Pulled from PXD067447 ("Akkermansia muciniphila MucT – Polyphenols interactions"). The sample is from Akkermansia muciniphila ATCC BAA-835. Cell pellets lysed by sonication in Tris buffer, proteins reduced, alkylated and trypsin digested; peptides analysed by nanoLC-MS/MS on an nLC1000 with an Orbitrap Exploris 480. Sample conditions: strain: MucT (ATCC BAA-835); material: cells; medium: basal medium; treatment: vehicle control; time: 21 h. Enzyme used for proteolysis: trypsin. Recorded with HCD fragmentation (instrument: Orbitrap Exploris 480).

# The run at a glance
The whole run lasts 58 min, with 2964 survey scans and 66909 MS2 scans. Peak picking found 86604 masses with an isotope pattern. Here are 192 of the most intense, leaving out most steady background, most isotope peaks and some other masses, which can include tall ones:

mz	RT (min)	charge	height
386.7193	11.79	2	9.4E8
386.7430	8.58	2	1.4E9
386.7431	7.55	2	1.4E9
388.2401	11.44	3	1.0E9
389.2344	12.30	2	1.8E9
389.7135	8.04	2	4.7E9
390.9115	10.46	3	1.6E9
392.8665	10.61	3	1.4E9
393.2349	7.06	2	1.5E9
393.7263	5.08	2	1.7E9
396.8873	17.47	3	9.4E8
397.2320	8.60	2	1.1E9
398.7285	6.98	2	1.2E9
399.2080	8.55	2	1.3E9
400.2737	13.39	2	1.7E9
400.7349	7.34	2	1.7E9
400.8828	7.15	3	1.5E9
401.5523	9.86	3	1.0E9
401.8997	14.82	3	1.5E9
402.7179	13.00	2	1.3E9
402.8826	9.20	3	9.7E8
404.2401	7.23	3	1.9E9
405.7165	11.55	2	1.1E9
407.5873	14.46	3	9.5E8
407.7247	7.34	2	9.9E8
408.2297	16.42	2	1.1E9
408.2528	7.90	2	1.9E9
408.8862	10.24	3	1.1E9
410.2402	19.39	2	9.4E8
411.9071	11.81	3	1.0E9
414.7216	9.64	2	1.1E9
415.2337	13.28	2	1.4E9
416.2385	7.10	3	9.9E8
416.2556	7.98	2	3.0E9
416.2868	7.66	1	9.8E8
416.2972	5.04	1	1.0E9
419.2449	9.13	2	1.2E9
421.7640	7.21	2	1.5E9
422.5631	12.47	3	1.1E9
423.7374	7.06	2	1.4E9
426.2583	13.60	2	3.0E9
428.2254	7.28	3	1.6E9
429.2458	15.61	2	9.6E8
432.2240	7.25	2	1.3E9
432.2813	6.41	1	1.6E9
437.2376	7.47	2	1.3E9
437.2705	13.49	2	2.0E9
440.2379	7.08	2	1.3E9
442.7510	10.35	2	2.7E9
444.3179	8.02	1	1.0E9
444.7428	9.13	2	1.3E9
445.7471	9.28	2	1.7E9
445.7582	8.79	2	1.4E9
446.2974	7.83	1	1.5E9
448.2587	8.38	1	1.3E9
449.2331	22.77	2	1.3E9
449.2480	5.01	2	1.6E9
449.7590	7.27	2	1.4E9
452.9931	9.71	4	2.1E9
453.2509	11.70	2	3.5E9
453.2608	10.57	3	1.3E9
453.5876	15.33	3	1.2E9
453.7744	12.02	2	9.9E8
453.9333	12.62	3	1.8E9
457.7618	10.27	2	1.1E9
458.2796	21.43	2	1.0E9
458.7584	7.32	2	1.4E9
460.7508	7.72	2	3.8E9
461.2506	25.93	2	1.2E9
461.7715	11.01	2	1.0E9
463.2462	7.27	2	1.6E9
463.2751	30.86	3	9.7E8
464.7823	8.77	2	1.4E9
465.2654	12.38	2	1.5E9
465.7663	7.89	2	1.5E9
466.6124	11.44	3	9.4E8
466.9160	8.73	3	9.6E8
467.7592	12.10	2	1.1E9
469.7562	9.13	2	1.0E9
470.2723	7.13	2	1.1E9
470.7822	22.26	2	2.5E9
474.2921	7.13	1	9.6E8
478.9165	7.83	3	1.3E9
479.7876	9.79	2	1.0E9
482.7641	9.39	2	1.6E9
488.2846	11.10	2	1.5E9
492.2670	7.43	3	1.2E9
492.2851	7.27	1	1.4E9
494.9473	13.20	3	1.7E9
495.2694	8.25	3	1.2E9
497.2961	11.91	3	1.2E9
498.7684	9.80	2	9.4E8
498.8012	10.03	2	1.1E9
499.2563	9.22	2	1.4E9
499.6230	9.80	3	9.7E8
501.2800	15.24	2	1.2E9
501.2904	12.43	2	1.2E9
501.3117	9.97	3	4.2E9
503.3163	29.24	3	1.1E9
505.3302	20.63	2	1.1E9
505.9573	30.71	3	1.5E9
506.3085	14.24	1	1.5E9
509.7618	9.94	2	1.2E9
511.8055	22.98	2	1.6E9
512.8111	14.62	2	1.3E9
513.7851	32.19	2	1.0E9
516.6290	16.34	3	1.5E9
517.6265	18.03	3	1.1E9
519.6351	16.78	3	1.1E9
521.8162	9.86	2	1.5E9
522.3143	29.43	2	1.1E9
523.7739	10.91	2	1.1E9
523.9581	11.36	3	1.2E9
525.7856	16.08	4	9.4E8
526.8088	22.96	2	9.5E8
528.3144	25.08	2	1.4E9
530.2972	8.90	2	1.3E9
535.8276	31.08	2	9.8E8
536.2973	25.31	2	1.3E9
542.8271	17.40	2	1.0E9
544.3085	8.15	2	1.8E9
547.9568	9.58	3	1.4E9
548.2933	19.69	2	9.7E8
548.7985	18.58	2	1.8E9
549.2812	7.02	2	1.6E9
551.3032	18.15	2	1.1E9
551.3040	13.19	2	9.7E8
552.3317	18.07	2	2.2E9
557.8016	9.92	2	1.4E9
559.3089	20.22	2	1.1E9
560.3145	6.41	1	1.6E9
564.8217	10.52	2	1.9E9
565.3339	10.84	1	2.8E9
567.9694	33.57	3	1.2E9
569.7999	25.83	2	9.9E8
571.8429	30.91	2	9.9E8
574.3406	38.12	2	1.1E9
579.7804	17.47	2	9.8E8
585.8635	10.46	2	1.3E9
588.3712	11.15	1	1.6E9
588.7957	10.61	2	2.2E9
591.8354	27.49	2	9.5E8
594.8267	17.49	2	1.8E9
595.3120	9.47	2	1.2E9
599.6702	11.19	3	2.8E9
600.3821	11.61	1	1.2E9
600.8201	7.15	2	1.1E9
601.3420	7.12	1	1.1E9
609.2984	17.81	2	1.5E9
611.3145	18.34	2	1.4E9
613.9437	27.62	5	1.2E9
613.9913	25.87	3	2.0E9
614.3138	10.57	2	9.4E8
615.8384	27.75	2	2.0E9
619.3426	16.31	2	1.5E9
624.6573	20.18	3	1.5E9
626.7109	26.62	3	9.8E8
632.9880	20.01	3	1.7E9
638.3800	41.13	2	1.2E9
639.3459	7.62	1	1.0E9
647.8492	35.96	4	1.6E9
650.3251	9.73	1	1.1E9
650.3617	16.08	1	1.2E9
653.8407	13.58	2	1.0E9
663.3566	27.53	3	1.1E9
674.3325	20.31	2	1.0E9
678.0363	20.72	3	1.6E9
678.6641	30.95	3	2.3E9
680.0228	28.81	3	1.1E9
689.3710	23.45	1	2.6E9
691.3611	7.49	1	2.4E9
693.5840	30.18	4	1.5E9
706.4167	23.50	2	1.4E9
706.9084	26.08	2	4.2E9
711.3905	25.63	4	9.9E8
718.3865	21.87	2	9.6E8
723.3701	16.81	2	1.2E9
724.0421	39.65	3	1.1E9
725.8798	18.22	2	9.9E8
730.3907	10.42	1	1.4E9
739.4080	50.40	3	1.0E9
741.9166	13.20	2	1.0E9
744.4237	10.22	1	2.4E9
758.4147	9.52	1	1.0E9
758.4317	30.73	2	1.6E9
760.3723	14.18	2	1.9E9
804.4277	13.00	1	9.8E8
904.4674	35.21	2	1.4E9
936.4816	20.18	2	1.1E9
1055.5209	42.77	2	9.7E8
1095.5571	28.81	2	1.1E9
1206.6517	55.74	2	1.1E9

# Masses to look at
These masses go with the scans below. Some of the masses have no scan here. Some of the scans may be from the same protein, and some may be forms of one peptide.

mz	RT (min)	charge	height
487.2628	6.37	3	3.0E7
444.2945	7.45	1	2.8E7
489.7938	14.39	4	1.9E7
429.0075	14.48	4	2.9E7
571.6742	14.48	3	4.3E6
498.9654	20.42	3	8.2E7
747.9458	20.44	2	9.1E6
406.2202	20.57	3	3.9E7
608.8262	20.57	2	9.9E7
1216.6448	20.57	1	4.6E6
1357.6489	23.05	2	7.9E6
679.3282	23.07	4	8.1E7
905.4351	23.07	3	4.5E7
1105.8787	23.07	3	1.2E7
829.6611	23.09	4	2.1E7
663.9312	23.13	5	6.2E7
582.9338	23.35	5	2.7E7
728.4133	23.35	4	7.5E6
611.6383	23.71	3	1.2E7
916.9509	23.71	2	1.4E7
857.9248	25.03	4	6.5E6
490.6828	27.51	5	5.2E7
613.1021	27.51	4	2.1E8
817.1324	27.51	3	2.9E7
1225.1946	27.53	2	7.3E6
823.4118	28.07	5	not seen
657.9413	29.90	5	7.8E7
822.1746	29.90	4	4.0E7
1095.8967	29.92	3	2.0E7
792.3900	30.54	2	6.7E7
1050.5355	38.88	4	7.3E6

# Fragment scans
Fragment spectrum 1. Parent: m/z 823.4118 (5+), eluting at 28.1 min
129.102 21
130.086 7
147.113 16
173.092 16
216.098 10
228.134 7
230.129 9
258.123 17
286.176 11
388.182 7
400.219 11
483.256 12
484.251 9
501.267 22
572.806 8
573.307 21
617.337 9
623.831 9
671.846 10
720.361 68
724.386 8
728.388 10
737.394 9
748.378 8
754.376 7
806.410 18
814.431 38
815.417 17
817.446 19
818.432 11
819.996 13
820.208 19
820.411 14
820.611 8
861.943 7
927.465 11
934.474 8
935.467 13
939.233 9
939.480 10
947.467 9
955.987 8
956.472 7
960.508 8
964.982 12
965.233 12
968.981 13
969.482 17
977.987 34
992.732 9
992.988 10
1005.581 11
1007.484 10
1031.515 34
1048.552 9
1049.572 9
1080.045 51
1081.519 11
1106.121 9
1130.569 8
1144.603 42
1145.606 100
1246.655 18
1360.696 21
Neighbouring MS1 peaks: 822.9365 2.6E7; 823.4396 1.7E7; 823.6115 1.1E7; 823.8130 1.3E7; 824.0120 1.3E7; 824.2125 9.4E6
What each peak is:
- 147.113: y1
- 748.378: y12^2
- 947.467: y15^2
- 1031.515: y17^2
- 1080.045: y18^2
- 720.361: y18^3
- 1130.569: y19^2
- 258.123: b2
- 935.467: b8
- 1048.552: b9
- 617.337: b11^2
- 724.386: b13^2
- 483.256: b13^3
- 818.432: b15^2
- 861.943: b16^2
- 927.465: b17^2
- 977.987: b18^2
- 129.102: y1-H2O
- 130.086: y1-NH3
- 968.981: b18-H2O^2
- 969.482: b18-NH3^2
- 230.129: a2
- 819.996: prec-NH3^5
Assignment: AWCPALRHLGKVDTSSMTPPANFHDDYANRPEFLKK
Estimated probability: 90%
Protein: Sulfatase (Amuc_1074, B2UR15)
Likely also present: TAINTPIQGTAADMIK (2+), giving b2 173.092, b3 286.176, b4 400.219, b5 501.267, y8 806.410, y9 934.474, y11 1144.603

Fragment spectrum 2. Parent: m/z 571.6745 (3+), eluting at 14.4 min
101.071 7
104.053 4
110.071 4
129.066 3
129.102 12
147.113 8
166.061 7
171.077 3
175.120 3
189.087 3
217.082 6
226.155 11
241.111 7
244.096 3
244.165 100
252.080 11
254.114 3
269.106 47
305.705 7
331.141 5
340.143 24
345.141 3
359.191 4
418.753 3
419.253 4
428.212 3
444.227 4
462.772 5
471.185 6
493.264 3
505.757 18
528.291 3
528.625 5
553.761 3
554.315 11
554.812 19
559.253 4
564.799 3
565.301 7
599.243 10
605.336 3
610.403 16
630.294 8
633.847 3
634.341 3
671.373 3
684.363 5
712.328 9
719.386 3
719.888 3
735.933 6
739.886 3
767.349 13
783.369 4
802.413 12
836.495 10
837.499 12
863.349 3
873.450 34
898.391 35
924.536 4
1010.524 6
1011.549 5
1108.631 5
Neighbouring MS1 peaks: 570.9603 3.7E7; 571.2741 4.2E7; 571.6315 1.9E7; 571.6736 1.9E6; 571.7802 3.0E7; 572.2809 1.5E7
What each peak is:
- 175.120: y1
- 735.933: y13^2
- 110.071: imm. H
Assignment: NKPFLLVVGHKAPHR
Estimated probability: 55%
Protein: Sulfatase (Amuc_1074, B2UR15), if the peptide is right

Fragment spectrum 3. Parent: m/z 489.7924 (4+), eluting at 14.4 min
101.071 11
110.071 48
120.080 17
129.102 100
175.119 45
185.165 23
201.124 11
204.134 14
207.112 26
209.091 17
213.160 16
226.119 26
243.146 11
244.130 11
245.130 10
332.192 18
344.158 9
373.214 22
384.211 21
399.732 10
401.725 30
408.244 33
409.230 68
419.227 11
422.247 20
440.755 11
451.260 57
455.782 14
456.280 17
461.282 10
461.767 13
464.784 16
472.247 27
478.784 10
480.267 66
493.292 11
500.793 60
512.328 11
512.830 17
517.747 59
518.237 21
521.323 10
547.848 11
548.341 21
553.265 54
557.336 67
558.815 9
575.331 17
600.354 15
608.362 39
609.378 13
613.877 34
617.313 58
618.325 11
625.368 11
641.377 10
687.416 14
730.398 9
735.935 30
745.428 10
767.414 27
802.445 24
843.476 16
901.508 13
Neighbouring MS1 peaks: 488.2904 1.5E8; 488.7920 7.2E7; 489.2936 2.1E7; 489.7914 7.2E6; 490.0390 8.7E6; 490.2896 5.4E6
What each peak is:
- 175.119: y1
- 409.230: y3
- 480.267: y4
- 608.362: y5
- 745.428: y6
- 373.214: y6^2
- 802.445: y7
- 401.725: y7^2
- 901.508: y8
- 451.260: y8^2
- 500.793: y9^2
- 557.336: y10^2
- 613.877: y11^2
- 687.416: y12^2
- 735.935: y13^2
- 244.130: b2
- 730.398: b6
- 843.476: b7
- 422.247: b7^2
- 478.784: b8^2
- 226.119: b2-H2O
- 185.165: internal-LV-CO
- 213.160: internal-LV
- 243.146: internal-KN
- 245.130: internal-PF
- 110.071: imm. H
- 120.080: imm. F
Assignment: DKNKPFLLVVGHKAPHR
Estimated probability: 90%
Protein: Sulfatase (Amuc_1074, B2UR15)

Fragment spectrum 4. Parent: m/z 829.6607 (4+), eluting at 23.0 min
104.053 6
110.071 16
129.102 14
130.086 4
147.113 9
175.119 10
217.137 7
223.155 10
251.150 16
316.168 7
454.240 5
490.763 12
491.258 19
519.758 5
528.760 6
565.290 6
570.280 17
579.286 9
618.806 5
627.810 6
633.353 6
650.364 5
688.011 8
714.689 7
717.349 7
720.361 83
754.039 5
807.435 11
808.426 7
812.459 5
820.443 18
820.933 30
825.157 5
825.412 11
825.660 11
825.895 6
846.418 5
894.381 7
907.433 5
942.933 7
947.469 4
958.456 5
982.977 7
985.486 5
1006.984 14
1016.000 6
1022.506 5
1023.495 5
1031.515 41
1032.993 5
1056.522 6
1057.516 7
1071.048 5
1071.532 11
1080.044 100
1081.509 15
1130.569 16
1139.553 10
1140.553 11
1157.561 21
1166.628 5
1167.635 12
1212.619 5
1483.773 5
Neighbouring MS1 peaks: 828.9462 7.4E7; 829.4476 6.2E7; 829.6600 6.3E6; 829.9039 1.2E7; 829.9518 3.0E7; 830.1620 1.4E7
Relative to scan 1, this peptide measures about 797.41 Da lighter. Shared peaks include that scan's y1, y15^2, y17^2, y18^2, y18^3 and y19^2. Moved by the same mass, divided by the ion's charge: that scan's b9 to 251.150 (b2 here), b17^2 to 528.760 (b10^2 here), b18^2 to 579.286 (b11^2 here).
What each peak is:
- 147.113: y1
- 633.353: y10^2
- 947.469: y15^2
- 982.977: y16^2
- 1031.515: y17^2
- 688.011: y17^3
- 1080.044: y18^2
- 720.361: y18^3
- 1130.569: y19^2
- 754.039: y19^3
- 1022.506: y27^3
- 251.150: b2
- 650.364: b6
- 1056.522: b10
- 528.760: b10^2
- 1157.561: b11
- 579.286: b11^2
- 627.810: b12^2
- 129.102: y1-H2O
- 130.086: y1-NH3
- 1071.048: y18-H2O^2
- 1071.532: y18-NH3^2
- 820.443: b8-H2O
- 454.240: b9-H2O^2
- 519.758: b10-H2O^2
- 1139.553: b11-H2O
- 1140.553: b11-NH3
- 570.280: b11-H2O^2
- 618.806: b12-H2O^2
- 223.155: a2
- 825.157: prec-H2O^4
- 825.412: prec-NH3^4
- 104.053: imm. M
- 110.071: imm. H
- 825.660: prec-NH3^4 M+1
Assignment: HLGKVDTSSMTPPANFHDDYANRPEFLKK
Estimated probability: 90%
Protein: Sulfatase (Amuc_1074, B2UR15)

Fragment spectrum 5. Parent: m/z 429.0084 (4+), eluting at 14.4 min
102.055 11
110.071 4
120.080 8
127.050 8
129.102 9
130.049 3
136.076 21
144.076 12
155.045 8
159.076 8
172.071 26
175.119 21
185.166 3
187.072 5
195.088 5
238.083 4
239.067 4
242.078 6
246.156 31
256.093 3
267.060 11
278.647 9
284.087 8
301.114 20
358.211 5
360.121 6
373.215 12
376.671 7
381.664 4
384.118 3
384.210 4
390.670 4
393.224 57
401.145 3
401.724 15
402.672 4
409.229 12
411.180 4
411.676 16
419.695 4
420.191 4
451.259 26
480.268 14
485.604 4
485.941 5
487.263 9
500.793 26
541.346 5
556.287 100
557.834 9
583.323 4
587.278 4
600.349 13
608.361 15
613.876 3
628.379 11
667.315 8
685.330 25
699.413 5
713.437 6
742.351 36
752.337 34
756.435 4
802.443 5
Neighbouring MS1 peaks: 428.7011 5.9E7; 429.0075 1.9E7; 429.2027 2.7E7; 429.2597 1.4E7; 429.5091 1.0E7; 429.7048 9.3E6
Relative to scan 3, this peptide measures about 243.14 Da lighter. Recurring here: that scan's y4, y5, y6^2, y7, y7^2, y8^2, y9^2 and y11^2. Moved by the same mass: scan 3's b6 to 487.263 (b4 here), b7 to 600.349 (b5 here).
What each peak is:
- 175.119: y1
- 409.229: y3
- 480.268: y4
- 608.361: y5
- 373.215: y6^2
- 802.443: y7
- 401.724: y7^2
- 451.259: y8^2
- 500.793: y9^2
- 613.876: y11^2
- 487.263: b4
- 600.349: b5
- 713.437: b6
- 583.323: b5-NH3
- 358.211: internal-PFL
- 110.071: imm. H
- 120.080: imm. F
Assignment: NKPFLLVVGHKAPHR
Estimated probability: 99%
Protein: Sulfatase (Amuc_1074, B2UR15)
Likely also present: NGEYFAR (2+), giving b2 172.071, y2 246.156, b3 301.114, y3 393.224, y4 556.287, y5 685.330, y6 742.351

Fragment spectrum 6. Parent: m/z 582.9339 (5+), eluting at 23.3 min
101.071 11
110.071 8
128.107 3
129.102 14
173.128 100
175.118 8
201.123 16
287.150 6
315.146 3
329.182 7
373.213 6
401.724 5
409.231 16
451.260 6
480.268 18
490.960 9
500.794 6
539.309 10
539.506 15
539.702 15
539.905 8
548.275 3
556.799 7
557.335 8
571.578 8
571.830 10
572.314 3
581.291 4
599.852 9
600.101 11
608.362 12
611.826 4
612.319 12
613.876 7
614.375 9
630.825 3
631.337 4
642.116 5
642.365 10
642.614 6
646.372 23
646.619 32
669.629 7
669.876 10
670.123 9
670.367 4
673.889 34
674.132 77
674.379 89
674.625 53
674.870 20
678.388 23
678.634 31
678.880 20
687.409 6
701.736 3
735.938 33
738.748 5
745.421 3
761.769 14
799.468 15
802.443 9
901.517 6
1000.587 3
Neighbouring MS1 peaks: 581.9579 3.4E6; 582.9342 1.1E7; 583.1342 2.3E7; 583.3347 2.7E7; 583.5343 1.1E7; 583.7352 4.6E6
Relative to scan 3, this peptide measures about 954.49 Da heavier. The peaks in common include scan 3's y7^2, y8, y8^2, y9^2, y10^2, y11^2, y12^2 and y13^2.
What each peak is:
- 175.118: y1
- 409.231: y3
- 480.268: y4
- 608.362: y5
- 745.421: y6
- 373.213: y6^2
- 802.443: y7
- 401.724: y7^2
- 901.517: y8
- 451.260: y8^2
- 1000.587: y9
- 500.794: y9^2
- 557.335: y10^2
- 613.876: y11^2
- 687.409: y12^2
- 735.938: y13^2
- 490.960: y13^3
- 614.375: y16^3
- 761.769: y20^3
- 799.468: y21^3
- 201.123: b2
- 329.182: b3
- 173.128: a2
- 101.071: imm. Q
- 110.071: imm. H
Assignment: SIQWLGNRDKNKPFLLVVGHKAPHR
Estimated probability: 99%
Protein: Sulfatase (Amuc_1074, B2UR15)

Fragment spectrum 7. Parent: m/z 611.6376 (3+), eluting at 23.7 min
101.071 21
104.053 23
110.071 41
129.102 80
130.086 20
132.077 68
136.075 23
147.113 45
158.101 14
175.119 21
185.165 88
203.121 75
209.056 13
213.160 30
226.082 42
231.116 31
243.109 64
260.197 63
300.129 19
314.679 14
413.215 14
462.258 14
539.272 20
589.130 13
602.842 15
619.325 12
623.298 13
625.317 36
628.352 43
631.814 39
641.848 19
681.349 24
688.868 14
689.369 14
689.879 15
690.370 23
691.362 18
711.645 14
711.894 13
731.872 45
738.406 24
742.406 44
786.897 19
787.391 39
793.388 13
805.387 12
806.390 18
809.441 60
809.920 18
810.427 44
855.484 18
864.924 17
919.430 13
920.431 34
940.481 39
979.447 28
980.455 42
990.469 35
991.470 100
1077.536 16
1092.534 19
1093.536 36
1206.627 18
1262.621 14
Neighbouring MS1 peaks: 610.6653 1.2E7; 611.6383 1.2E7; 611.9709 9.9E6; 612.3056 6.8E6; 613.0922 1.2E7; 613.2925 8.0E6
What each peak is:
- 147.113: y1
- 260.197: y2
- 462.258: y4
- 625.317: y5
- 738.406: y6
- 809.441: y7
- 940.481: y8
- 1077.536: y9
- 539.272: y9^2
- 1262.621: y11
- 631.814: y11^2
- 681.349: y12^2
- 731.872: y13^2
- 243.109: b2
- 129.102: y1-H2O
- 130.086: y1-NH3
- 623.298: y11-NH3^2
- 786.897: y14-H2O^2
- 787.391: y14-NH3^2
- 226.082: b2-NH3
- 101.071: imm. Q
- 104.053: imm. M
- 110.071: imm. H
- 136.075: imm. Y
Assignment: NQQTVANHMAIYSDLK
Estimated probability: 99%
Protein: Sulfatase (Amuc_1074, B2UR15)
Likely also present: MVANDAMELAR (2+), giving y1 175.119, b2 231.116, y5 619.325, y7 805.387, y8 919.430, y9 990.469

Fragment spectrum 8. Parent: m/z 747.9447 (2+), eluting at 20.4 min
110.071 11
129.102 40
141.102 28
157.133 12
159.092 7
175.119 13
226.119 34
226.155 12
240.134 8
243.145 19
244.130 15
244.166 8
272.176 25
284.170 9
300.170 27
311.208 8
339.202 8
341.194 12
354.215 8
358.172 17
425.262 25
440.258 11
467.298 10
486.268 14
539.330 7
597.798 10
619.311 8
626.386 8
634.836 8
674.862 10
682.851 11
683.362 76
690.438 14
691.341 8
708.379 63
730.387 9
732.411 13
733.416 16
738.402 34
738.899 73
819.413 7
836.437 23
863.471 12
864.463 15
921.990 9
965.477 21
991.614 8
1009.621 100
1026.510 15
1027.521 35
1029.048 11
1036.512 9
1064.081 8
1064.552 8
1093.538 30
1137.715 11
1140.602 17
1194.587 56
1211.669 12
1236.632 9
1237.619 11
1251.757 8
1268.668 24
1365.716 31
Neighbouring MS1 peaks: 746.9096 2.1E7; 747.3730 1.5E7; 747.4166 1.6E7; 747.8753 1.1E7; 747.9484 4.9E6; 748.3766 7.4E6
Compared with scan 3, the neutral mass is about 461.27 Da lighter. The peaks in common include scan 3's b2 and b6. Shifted by that mass: scan 3's y6 to 284.170 (y2 here).
What each peak is:
- 284.170: y2
- 341.194: y3
- 440.258: y4
- 539.330: y5
- 1009.621: y9
- 1137.715: y10
- 1251.757: y11
- 626.386: y11^2
- 244.130: b2
- 358.172: b3
- 486.268: b4
- 730.387: b6
- 129.102: y1-H2O
- 226.119: b2-H2O
- 110.071: imm. H
Assignment: DKNKPFLLVVGHK
Estimated probability: 99%
Protein: Sulfatase (Amuc_1074, B2UR15)
Likely also present: LWTGAEQPADHLR (2+), giving y1 175.119, b2 300.170, y3 425.262, y6 708.379, y7 836.437, y8 965.477, y9 1036.512, y10 1093.538, y11 1194.587

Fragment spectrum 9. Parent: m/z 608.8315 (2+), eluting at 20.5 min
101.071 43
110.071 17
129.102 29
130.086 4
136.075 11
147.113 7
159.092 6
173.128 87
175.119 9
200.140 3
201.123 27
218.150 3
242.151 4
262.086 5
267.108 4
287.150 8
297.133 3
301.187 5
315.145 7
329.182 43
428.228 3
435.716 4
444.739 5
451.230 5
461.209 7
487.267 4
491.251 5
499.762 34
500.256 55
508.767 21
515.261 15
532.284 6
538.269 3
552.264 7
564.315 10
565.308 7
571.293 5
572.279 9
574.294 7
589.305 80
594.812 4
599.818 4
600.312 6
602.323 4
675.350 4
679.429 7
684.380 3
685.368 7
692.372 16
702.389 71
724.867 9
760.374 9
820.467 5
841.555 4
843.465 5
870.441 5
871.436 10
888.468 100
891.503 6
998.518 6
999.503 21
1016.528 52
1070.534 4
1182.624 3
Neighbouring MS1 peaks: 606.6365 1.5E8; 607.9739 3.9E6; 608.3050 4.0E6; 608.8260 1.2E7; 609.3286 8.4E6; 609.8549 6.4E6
What each peak is:
- 147.113: y1
- 532.284: y4
- 589.305: y5
- 702.389: y6
- 888.468: y7
- 444.739: y7^2
- 1016.528: y8
- 508.767: y8^2
- 565.308: y9^2
- 201.123: b2
- 329.182: b3
- 515.261: b4
- 685.368: b6
- 1070.534: b9
- 129.102: y1-H2O
- 130.086: y1-NH3
- 571.293: y5-H2O
- 572.279: y5-NH3
- 684.380: y6-H2O
- 871.436: y7-NH3
- 998.518: y8-H2O
- 999.503: y8-NH3
- 499.762: y8-H2O^2
- 500.256: y8-NH3^2
- 173.128: a2
- 301.187: a3
- 487.267: a4
- 599.818: prec-H2O^2
- 600.312: prec-NH3^2
- 242.151: internal-IQ
- 287.150: internal-QW-CO
- 315.145: internal-QW
- 428.228: internal-IQW
- 101.071: imm. Q
- 159.092: imm. W
Assignment: SIQWLGNRDK
Estimated probability: 90%
Protein: Sulfatase (Amuc_1074, B2UR15)

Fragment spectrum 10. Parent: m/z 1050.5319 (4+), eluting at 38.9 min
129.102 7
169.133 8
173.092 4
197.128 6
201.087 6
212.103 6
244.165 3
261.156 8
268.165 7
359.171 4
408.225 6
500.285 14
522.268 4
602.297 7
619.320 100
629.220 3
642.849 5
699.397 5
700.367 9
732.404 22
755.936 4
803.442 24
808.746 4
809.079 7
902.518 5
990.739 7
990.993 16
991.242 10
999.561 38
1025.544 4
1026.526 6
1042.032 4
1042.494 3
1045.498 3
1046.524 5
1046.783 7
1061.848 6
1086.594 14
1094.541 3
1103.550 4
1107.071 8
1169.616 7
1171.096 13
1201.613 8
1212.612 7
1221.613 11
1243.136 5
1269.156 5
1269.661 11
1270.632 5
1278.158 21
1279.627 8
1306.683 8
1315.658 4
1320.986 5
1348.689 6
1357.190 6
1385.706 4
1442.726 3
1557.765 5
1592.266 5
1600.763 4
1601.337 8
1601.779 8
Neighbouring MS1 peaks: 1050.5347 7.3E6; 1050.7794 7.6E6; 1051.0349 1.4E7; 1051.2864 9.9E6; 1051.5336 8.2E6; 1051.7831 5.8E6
What each peak is:
- 261.156: y2
- 408.225: y3
- 522.268: y4
- 619.320: y5
- 732.404: y6
- 803.442: y7
- 902.518: y8
- 999.561: y9
- 500.285: y9^2
- 1086.594: y10
- 1201.613: y11
- 1315.658: y12
- 201.087: b2
- 700.367: b6
- 642.849: b11^2
- 699.397: b12^2
- 755.936: b13^2
- 1107.071: b19^2
- 1171.096: b20^2
- 1221.613: b21^2
- 1278.158: b22^2
- 1306.683: b23^2
- 1357.190: b24^2
- 1385.706: b25^2
- 1442.726: b26^2
- 129.102: y1-H2O
- 602.297: y5-NH3
- 1212.612: b21-H2O^2
- 1269.156: b22-H2O^2
- 1348.689: b24-NH3^2
- 1592.266: b29-NH3^2
- 173.092: a2
- 169.133: internal-PV-CO
- 197.128: internal-PV
- 212.103: internal-PN
- 268.165: internal-PVA
- 359.171: internal-PNF
- 1269.661: b22-H2O^2 M+1
Assignment: AEENKKPNILFIITDDHAYQTLGTGNNDSPVALPNFNK
Estimated probability: 99%
Protein: Sulfatase (Amuc_1074, B2UR15)

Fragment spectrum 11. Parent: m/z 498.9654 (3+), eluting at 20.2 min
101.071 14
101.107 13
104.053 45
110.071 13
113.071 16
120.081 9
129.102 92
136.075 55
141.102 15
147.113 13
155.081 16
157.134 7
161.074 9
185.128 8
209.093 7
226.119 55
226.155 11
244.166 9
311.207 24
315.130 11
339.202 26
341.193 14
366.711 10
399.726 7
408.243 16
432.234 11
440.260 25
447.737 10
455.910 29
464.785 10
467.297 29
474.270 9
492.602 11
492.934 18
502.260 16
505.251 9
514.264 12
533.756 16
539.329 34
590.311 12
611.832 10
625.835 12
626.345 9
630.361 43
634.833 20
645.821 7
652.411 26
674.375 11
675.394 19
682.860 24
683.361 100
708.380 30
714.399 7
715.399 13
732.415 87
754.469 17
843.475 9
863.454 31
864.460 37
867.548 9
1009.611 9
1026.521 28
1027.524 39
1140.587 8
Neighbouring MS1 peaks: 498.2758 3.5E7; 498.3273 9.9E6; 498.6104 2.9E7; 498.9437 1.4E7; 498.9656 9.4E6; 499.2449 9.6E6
Same neutral mass as scan 8, at another charge and at about the same time. The peaks in common include scan 8's y3, y4, y5 and y9.
What each peak is:
- 147.113: y1
- 341.193: y3
- 440.260: y4
- 539.329: y5
- 652.411: y6
- 1009.611: y9
- 843.475: b7
- 129.102: y1-H2O
- 226.119: b2-H2O
- 101.107: imm. K
- 110.071: imm. H
- 120.081: imm. F
Assignment: DKNKPFLLVVGHK
Estimated probability: 99%
Protein: Sulfatase (Amuc_1074, B2UR15)
Likely also present: KPGAIYMGGFRAPK (3+), giving b2 226.155, y2 244.166, b5 467.297, b6 630.361, y6 675.394, y7 732.415, y8 863.454, y9 1026.521

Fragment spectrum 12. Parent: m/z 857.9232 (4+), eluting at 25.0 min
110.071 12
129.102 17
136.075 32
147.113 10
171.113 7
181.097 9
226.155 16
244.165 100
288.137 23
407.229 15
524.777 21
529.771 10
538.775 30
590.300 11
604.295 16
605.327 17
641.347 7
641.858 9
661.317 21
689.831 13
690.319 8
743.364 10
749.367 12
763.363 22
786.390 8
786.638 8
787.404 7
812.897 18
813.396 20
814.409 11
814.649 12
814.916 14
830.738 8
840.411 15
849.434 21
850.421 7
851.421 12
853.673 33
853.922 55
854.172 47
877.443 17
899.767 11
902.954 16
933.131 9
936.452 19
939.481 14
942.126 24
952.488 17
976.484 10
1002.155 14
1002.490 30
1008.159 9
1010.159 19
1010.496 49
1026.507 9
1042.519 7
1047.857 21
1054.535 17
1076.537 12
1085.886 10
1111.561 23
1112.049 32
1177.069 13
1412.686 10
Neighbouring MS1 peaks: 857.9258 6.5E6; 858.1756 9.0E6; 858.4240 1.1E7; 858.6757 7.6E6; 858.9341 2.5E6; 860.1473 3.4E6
What each peak is:
- 147.113: y1
- 244.165: y2
- 407.229: y3
- 605.327: y5
- 877.443: y8
- 902.954: y16^2
- 952.488: y17^2
- 1054.535: y19^2
- 1111.561: y20^2
- 1177.069: y21^2
- 830.738: y22^3
- 976.484: y26^3
- 1010.159: y27^3
- 1047.857: y28^3
- 814.409: y29^4
- 288.137: b3
- 939.481: b9
- 1076.537: b10
- 538.775: b10^2
- 604.295: b11^2
- 661.317: b12^2
- 689.831: b13^2
- 763.363: b14^2
- 812.897: b15^2
- 851.421: b23^3
- 1412.686: b26^2
- 942.126: b26^3
- 1008.159: b28^3
- 129.102: y1-H2O
- 226.155: y2-H2O
- 529.771: b10-H2O^2
- 853.673: prec-NH3^4
- 110.071: imm. H
- 136.075: imm. Y
- 813.396: b15^2 M+1
- 853.922: prec-NH3^4 M+1
- 854.172: prec-NH3^4 M+2
- 1010.496: y27^3 M+1
Assignment: ACILTGRHSHMNGFVFNGQRPLDGSQPTYPK
Estimated probability: 99%
Protein: Sulfatase (Amuc_1074, B2UR15)

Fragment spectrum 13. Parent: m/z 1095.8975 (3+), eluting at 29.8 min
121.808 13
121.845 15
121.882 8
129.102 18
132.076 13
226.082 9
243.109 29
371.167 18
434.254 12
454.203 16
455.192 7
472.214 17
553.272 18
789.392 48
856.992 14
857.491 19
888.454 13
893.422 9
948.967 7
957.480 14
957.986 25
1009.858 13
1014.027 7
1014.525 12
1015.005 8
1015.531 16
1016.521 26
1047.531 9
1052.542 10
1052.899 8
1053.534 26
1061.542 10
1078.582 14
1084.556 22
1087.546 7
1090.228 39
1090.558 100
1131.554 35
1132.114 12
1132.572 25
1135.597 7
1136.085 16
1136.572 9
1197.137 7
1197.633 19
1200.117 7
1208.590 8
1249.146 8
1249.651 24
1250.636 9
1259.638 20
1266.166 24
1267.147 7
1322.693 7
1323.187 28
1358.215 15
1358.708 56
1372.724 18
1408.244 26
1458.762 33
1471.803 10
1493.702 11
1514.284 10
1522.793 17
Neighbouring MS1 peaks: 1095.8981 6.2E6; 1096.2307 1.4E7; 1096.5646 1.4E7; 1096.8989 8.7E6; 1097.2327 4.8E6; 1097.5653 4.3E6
What each peak is:
- 434.254: y3
- 789.392: y6
- 888.454: y7
- 1016.521: y8
- 1131.554: y9
- 1259.638: y10
- 1372.724: y11
- 1471.803: y12
- 856.992: y14^2
- 1197.137: y20^2
- 1322.693: y22^2
- 1358.215: y23^2
- 243.109: b2
- 371.167: b3
- 472.214: b4
- 893.422: b8
- 1208.590: b11
- 957.480: b17^2
- 1014.027: b18^2
- 1135.597: b20^2
- 1249.146: b22^2
- 129.102: y1-H2O
- 226.082: b2-NH3
- 454.203: b4-H2O
- 455.192: b4-NH3
- 553.272: b5-H2O
- 948.967: b17-NH3^2
- 1090.228: prec-NH3^3
- 857.491: y14^2 M+1
- 957.986: b17^2 M+1
- 1014.525: b18^2 M+1
- 1090.558: prec-NH3^3 M+1
- 1197.633: y20^2 M+1
- 1249.651: b22^2 M+1
Assignment: NQQTVANHMAIYSDLKVLKDQVPEEMRK
Estimated probability: 99%
Protein: Sulfatase (Amuc_1074, B2UR15)

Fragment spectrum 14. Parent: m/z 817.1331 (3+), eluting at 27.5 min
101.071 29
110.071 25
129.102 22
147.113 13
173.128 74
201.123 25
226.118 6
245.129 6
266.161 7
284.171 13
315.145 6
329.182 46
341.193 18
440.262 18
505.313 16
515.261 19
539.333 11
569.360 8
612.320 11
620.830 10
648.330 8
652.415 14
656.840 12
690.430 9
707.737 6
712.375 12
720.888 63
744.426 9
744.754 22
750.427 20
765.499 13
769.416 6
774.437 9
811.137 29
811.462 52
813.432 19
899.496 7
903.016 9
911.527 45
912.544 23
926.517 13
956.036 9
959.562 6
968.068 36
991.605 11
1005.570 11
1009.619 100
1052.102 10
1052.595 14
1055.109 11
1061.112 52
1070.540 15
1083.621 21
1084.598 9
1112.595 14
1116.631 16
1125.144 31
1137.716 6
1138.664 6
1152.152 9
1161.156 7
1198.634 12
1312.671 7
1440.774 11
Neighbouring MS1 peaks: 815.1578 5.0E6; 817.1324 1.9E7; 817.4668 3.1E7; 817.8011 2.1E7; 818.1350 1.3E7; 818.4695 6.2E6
Compared with scan 6, this peptide measures about 461.26 Da lighter. The peaks in common include that scan's b2 and b3. Moved by the same mass, divided by the ion's charge: that scan's y6 to 284.171 (y2 here), y7 to 341.193 (y3 here), y8 to 440.262 (y4 here), y9 to 539.333 (y5 here), y13^2 to 505.313 (y9^2 here).
What each peak is:
- 147.113: y1
- 284.171: y2
- 341.193: y3
- 440.262: y4
- 539.333: y5
- 652.415: y6
- 765.499: y7
- 1009.619: y9
- 505.313: y9^2
- 1137.716: y10
- 569.360: y10^2
- 690.430: y12^2
- 911.527: y16^2
- 968.068: y17^2
- 1061.112: y18^2
- 707.737: y18^3
- 1125.144: y19^2
- 750.427: y19^3
- 201.123: b2
- 329.182: b3
- 515.261: b4
- 1070.540: b9
- 1198.634: b10
- 1312.671: b11
- 656.840: b11^2
- 1440.774: b12
- 720.888: b12^2
- 769.416: b13^2
- 899.496: b15^2
- 956.036: b16^2
- 1005.570: b17^2
- 1055.109: b18^2
- 1083.621: b19^2
- 1152.152: b20^2
- 129.102: y1-H2O
- 266.161: y2-H2O
- 903.016: y16-NH3^2
- 959.562: y17-NH3^2
- 1052.102: y18-H2O^2
- 1052.595: y18-NH3^2
- 1116.631: y19-NH3^2
- 648.330: b11-NH3^2
- 712.375: b12-NH3^2
- 173.128: a2
- 811.137: prec-H2O^3
- 811.462: prec-NH3^3
- 245.129: internal-PF
- 315.145: internal-QW
- 101.071: imm. Q
- 110.071: imm. H
Assignment: SIQWLGNRDKNKPFLLVVGHK
Estimated probability: 99%
Protein: Sulfatase (Amuc_1074, B2UR15)

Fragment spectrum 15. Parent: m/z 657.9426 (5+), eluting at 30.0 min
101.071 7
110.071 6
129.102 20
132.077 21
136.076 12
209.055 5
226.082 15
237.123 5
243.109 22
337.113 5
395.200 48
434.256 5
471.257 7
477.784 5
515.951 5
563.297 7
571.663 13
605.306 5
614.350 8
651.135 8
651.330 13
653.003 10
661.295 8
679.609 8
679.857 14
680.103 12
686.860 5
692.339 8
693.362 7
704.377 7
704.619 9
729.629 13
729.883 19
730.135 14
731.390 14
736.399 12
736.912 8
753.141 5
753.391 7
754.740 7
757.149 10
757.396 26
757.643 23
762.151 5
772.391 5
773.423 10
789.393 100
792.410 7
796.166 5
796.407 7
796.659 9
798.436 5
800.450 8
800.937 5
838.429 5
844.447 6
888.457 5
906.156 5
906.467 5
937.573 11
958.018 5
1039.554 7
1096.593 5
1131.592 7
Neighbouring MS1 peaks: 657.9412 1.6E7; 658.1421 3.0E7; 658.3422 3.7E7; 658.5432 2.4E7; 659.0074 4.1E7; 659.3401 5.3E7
The same neutral mass as scan 13, at another charge and at about the same time. Shared peaks include that scan's b2, y3, y6 and y7.
What each peak is:
- 434.256: y3
- 563.297: y4
- 692.339: y5
- 789.393: y6
- 395.200: y6^2
- 888.457: y7
- 686.860: y11^2
- 736.399: y12^2
- 800.450: y13^2
- 571.663: y14^3
- 958.018: y16^2
- 1039.554: y17^2
- 693.362: y17^3
- 1131.592: y19^2
- 754.740: y19^3
- 798.436: y20^3
- 243.109: b2
- 757.396: b20^3
- 129.102: y1-H2O
- 226.082: b2-NH3
- 471.257: internal-KDQV
- 101.071: imm. Q
- 110.071: imm. H
- 136.076: imm. Y
Assignment: NQQTVANHMAIYSDLKVLKDQVPEEMRK
Estimated probability: 99%
Protein: Sulfatase (Amuc_1074, B2UR15)

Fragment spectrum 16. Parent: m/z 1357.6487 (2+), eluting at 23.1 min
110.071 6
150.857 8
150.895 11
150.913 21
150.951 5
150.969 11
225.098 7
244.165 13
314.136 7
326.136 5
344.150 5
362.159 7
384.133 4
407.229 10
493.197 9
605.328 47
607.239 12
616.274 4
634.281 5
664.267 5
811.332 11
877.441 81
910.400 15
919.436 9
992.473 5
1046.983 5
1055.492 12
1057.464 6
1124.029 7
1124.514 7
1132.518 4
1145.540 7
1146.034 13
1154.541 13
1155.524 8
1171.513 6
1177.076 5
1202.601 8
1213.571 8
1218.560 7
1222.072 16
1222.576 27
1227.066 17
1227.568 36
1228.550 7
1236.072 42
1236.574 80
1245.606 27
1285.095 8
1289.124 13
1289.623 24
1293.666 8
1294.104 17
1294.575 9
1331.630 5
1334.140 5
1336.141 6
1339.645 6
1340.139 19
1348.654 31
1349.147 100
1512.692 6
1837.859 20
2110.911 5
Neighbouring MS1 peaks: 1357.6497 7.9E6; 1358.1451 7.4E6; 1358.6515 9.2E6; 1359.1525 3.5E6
Relative to scan 12, this peptide measures about 714.38 Da lighter. Shared peaks include that scan's y2, y3, y5, y8 and y21^2. Moved by the same mass, divided by the ion's charge: scan 12's b9 to 225.098 (b2 here), b10 to 362.159 (b3 here), b26^2 to 1055.492 (b19^2 here).
What each peak is:
- 244.165: y2
- 407.229: y3
- 605.328: y5
- 877.441: y8
- 992.473: y9
- 1202.601: y11
- 1177.076: y21^2
- 1245.606: y22^2
- 1289.124: y23^2
- 225.098: b2
- 362.159: b3
- 493.197: b4
- 607.239: b5
- 664.267: b6
- 811.332: b7
- 910.400: b8
- 1057.464: b9
- 1171.513: b10
- 1228.550: b11
- 1512.692: b13
- 1837.859: b16
- 919.436: b16^2
- 1055.492: b19^2
- 1154.541: b21^2
- 1236.072: b22^2
- 344.150: b3-H2O
- 1046.983: b19-NH3^2
- 1145.540: b21-H2O^2
- 1146.034: b21-NH3^2
- 1227.066: b22-H2O^2
- 1227.568: b22-NH3^2
- 1348.654: prec-H2O^2
- 1349.147: prec-NH3^2
- 110.071: imm. H
- 1236.574: b22^2 M+1
- 1289.623: y23^2 M+1
Assignment: HSHMNGFVFNGQRPLDGSQPTYPK
Estimated probability: 99%
Protein: Sulfatase (Amuc_1074, B2UR15)

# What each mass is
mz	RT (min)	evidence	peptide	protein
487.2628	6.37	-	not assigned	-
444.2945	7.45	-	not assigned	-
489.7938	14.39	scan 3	DKNKPFLLVVGHKAPHR	Sulfatase (B2UR15)
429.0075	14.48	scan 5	NKPFLLVVGHKAPHR	Sulfatase (B2UR15)
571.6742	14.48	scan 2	NKPFLLVVGHKAPHR (uncertain)	Sulfatase (B2UR15), if the peptide is right
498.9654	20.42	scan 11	DKNKPFLLVVGHK	Sulfatase (B2UR15)
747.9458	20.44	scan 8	DKNKPFLLVVGHK	Sulfatase (B2UR15)
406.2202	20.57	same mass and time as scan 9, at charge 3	SIQWLGNRDK	Sulfatase (B2UR15)
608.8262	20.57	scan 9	SIQWLGNRDK	Sulfatase (B2UR15)
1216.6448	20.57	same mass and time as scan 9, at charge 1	SIQWLGNRDK	Sulfatase (B2UR15)
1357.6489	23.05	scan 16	HSHMNGFVFNGQRPLDGSQPTYPK	Sulfatase (B2UR15)
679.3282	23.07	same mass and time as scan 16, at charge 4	HSHMNGFVFNGQRPLDGSQPTYPK	Sulfatase (B2UR15)
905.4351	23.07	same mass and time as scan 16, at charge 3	HSHMNGFVFNGQRPLDGSQPTYPK	Sulfatase (B2UR15)
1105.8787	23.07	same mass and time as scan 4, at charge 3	HLGKVDTSSMTPPANFHDDYANRPEFLKK	Sulfatase (B2UR15)
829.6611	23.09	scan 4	HLGKVDTSSMTPPANFHDDYANRPEFLKK	Sulfatase (B2UR15)
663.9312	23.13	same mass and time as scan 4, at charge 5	HLGKVDTSSMTPPANFHDDYANRPEFLKK	Sulfatase (B2UR15)
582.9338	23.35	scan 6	SIQWLGNRDKNKPFLLVVGHKAPHR	Sulfatase (B2UR15)
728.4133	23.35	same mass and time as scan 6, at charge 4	SIQWLGNRDKNKPFLLVVGHKAPHR	Sulfatase (B2UR15)
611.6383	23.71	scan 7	NQQTVANHMAIYSDLK	Sulfatase (B2UR15)
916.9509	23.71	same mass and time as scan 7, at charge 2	NQQTVANHMAIYSDLK	Sulfatase (B2UR15)
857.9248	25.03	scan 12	ACILTGRHSHMNGFVFNGQRPLDGSQPTYPK	Sulfatase (B2UR15)
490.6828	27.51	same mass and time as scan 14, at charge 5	SIQWLGNRDKNKPFLLVVGHK	Sulfatase (B2UR15)
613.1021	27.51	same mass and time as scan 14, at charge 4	SIQWLGNRDKNKPFLLVVGHK	Sulfatase (B2UR15)
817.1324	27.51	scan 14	SIQWLGNRDKNKPFLLVVGHK	Sulfatase (B2UR15)
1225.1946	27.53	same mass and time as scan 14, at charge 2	SIQWLGNRDKNKPFLLVVGHK	Sulfatase (B2UR15)
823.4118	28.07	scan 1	AWCPALRHLGKVDTSSMTPPANFHDDYANRPEFLKK	Sulfatase (B2UR15)
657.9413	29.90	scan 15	NQQTVANHMAIYSDLKVLKDQVPEEMRK	Sulfatase (B2UR15)
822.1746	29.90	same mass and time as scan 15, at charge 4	NQQTVANHMAIYSDLKVLKDQVPEEMRK	Sulfatase (B2UR15)
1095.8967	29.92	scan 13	NQQTVANHMAIYSDLKVLKDQVPEEMRK	Sulfatase (B2UR15)
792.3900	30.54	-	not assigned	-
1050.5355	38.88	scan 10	AEENKKPNILFIITDDHAYQTLGTGNNDSPVALPNFNK	Sulfatase (B2UR15)

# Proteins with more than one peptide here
- Scans 1, 3, 4, 5, 6, 7, 8, 9, 10, 11, 12, 13, 14, 15 and 16: 13 peptides of Sulfatase (Amuc_1074, B2UR15). These scans cover residues 26-63, 86-116 and 183-271 of its 552 residues. Scan 2 may belong here too.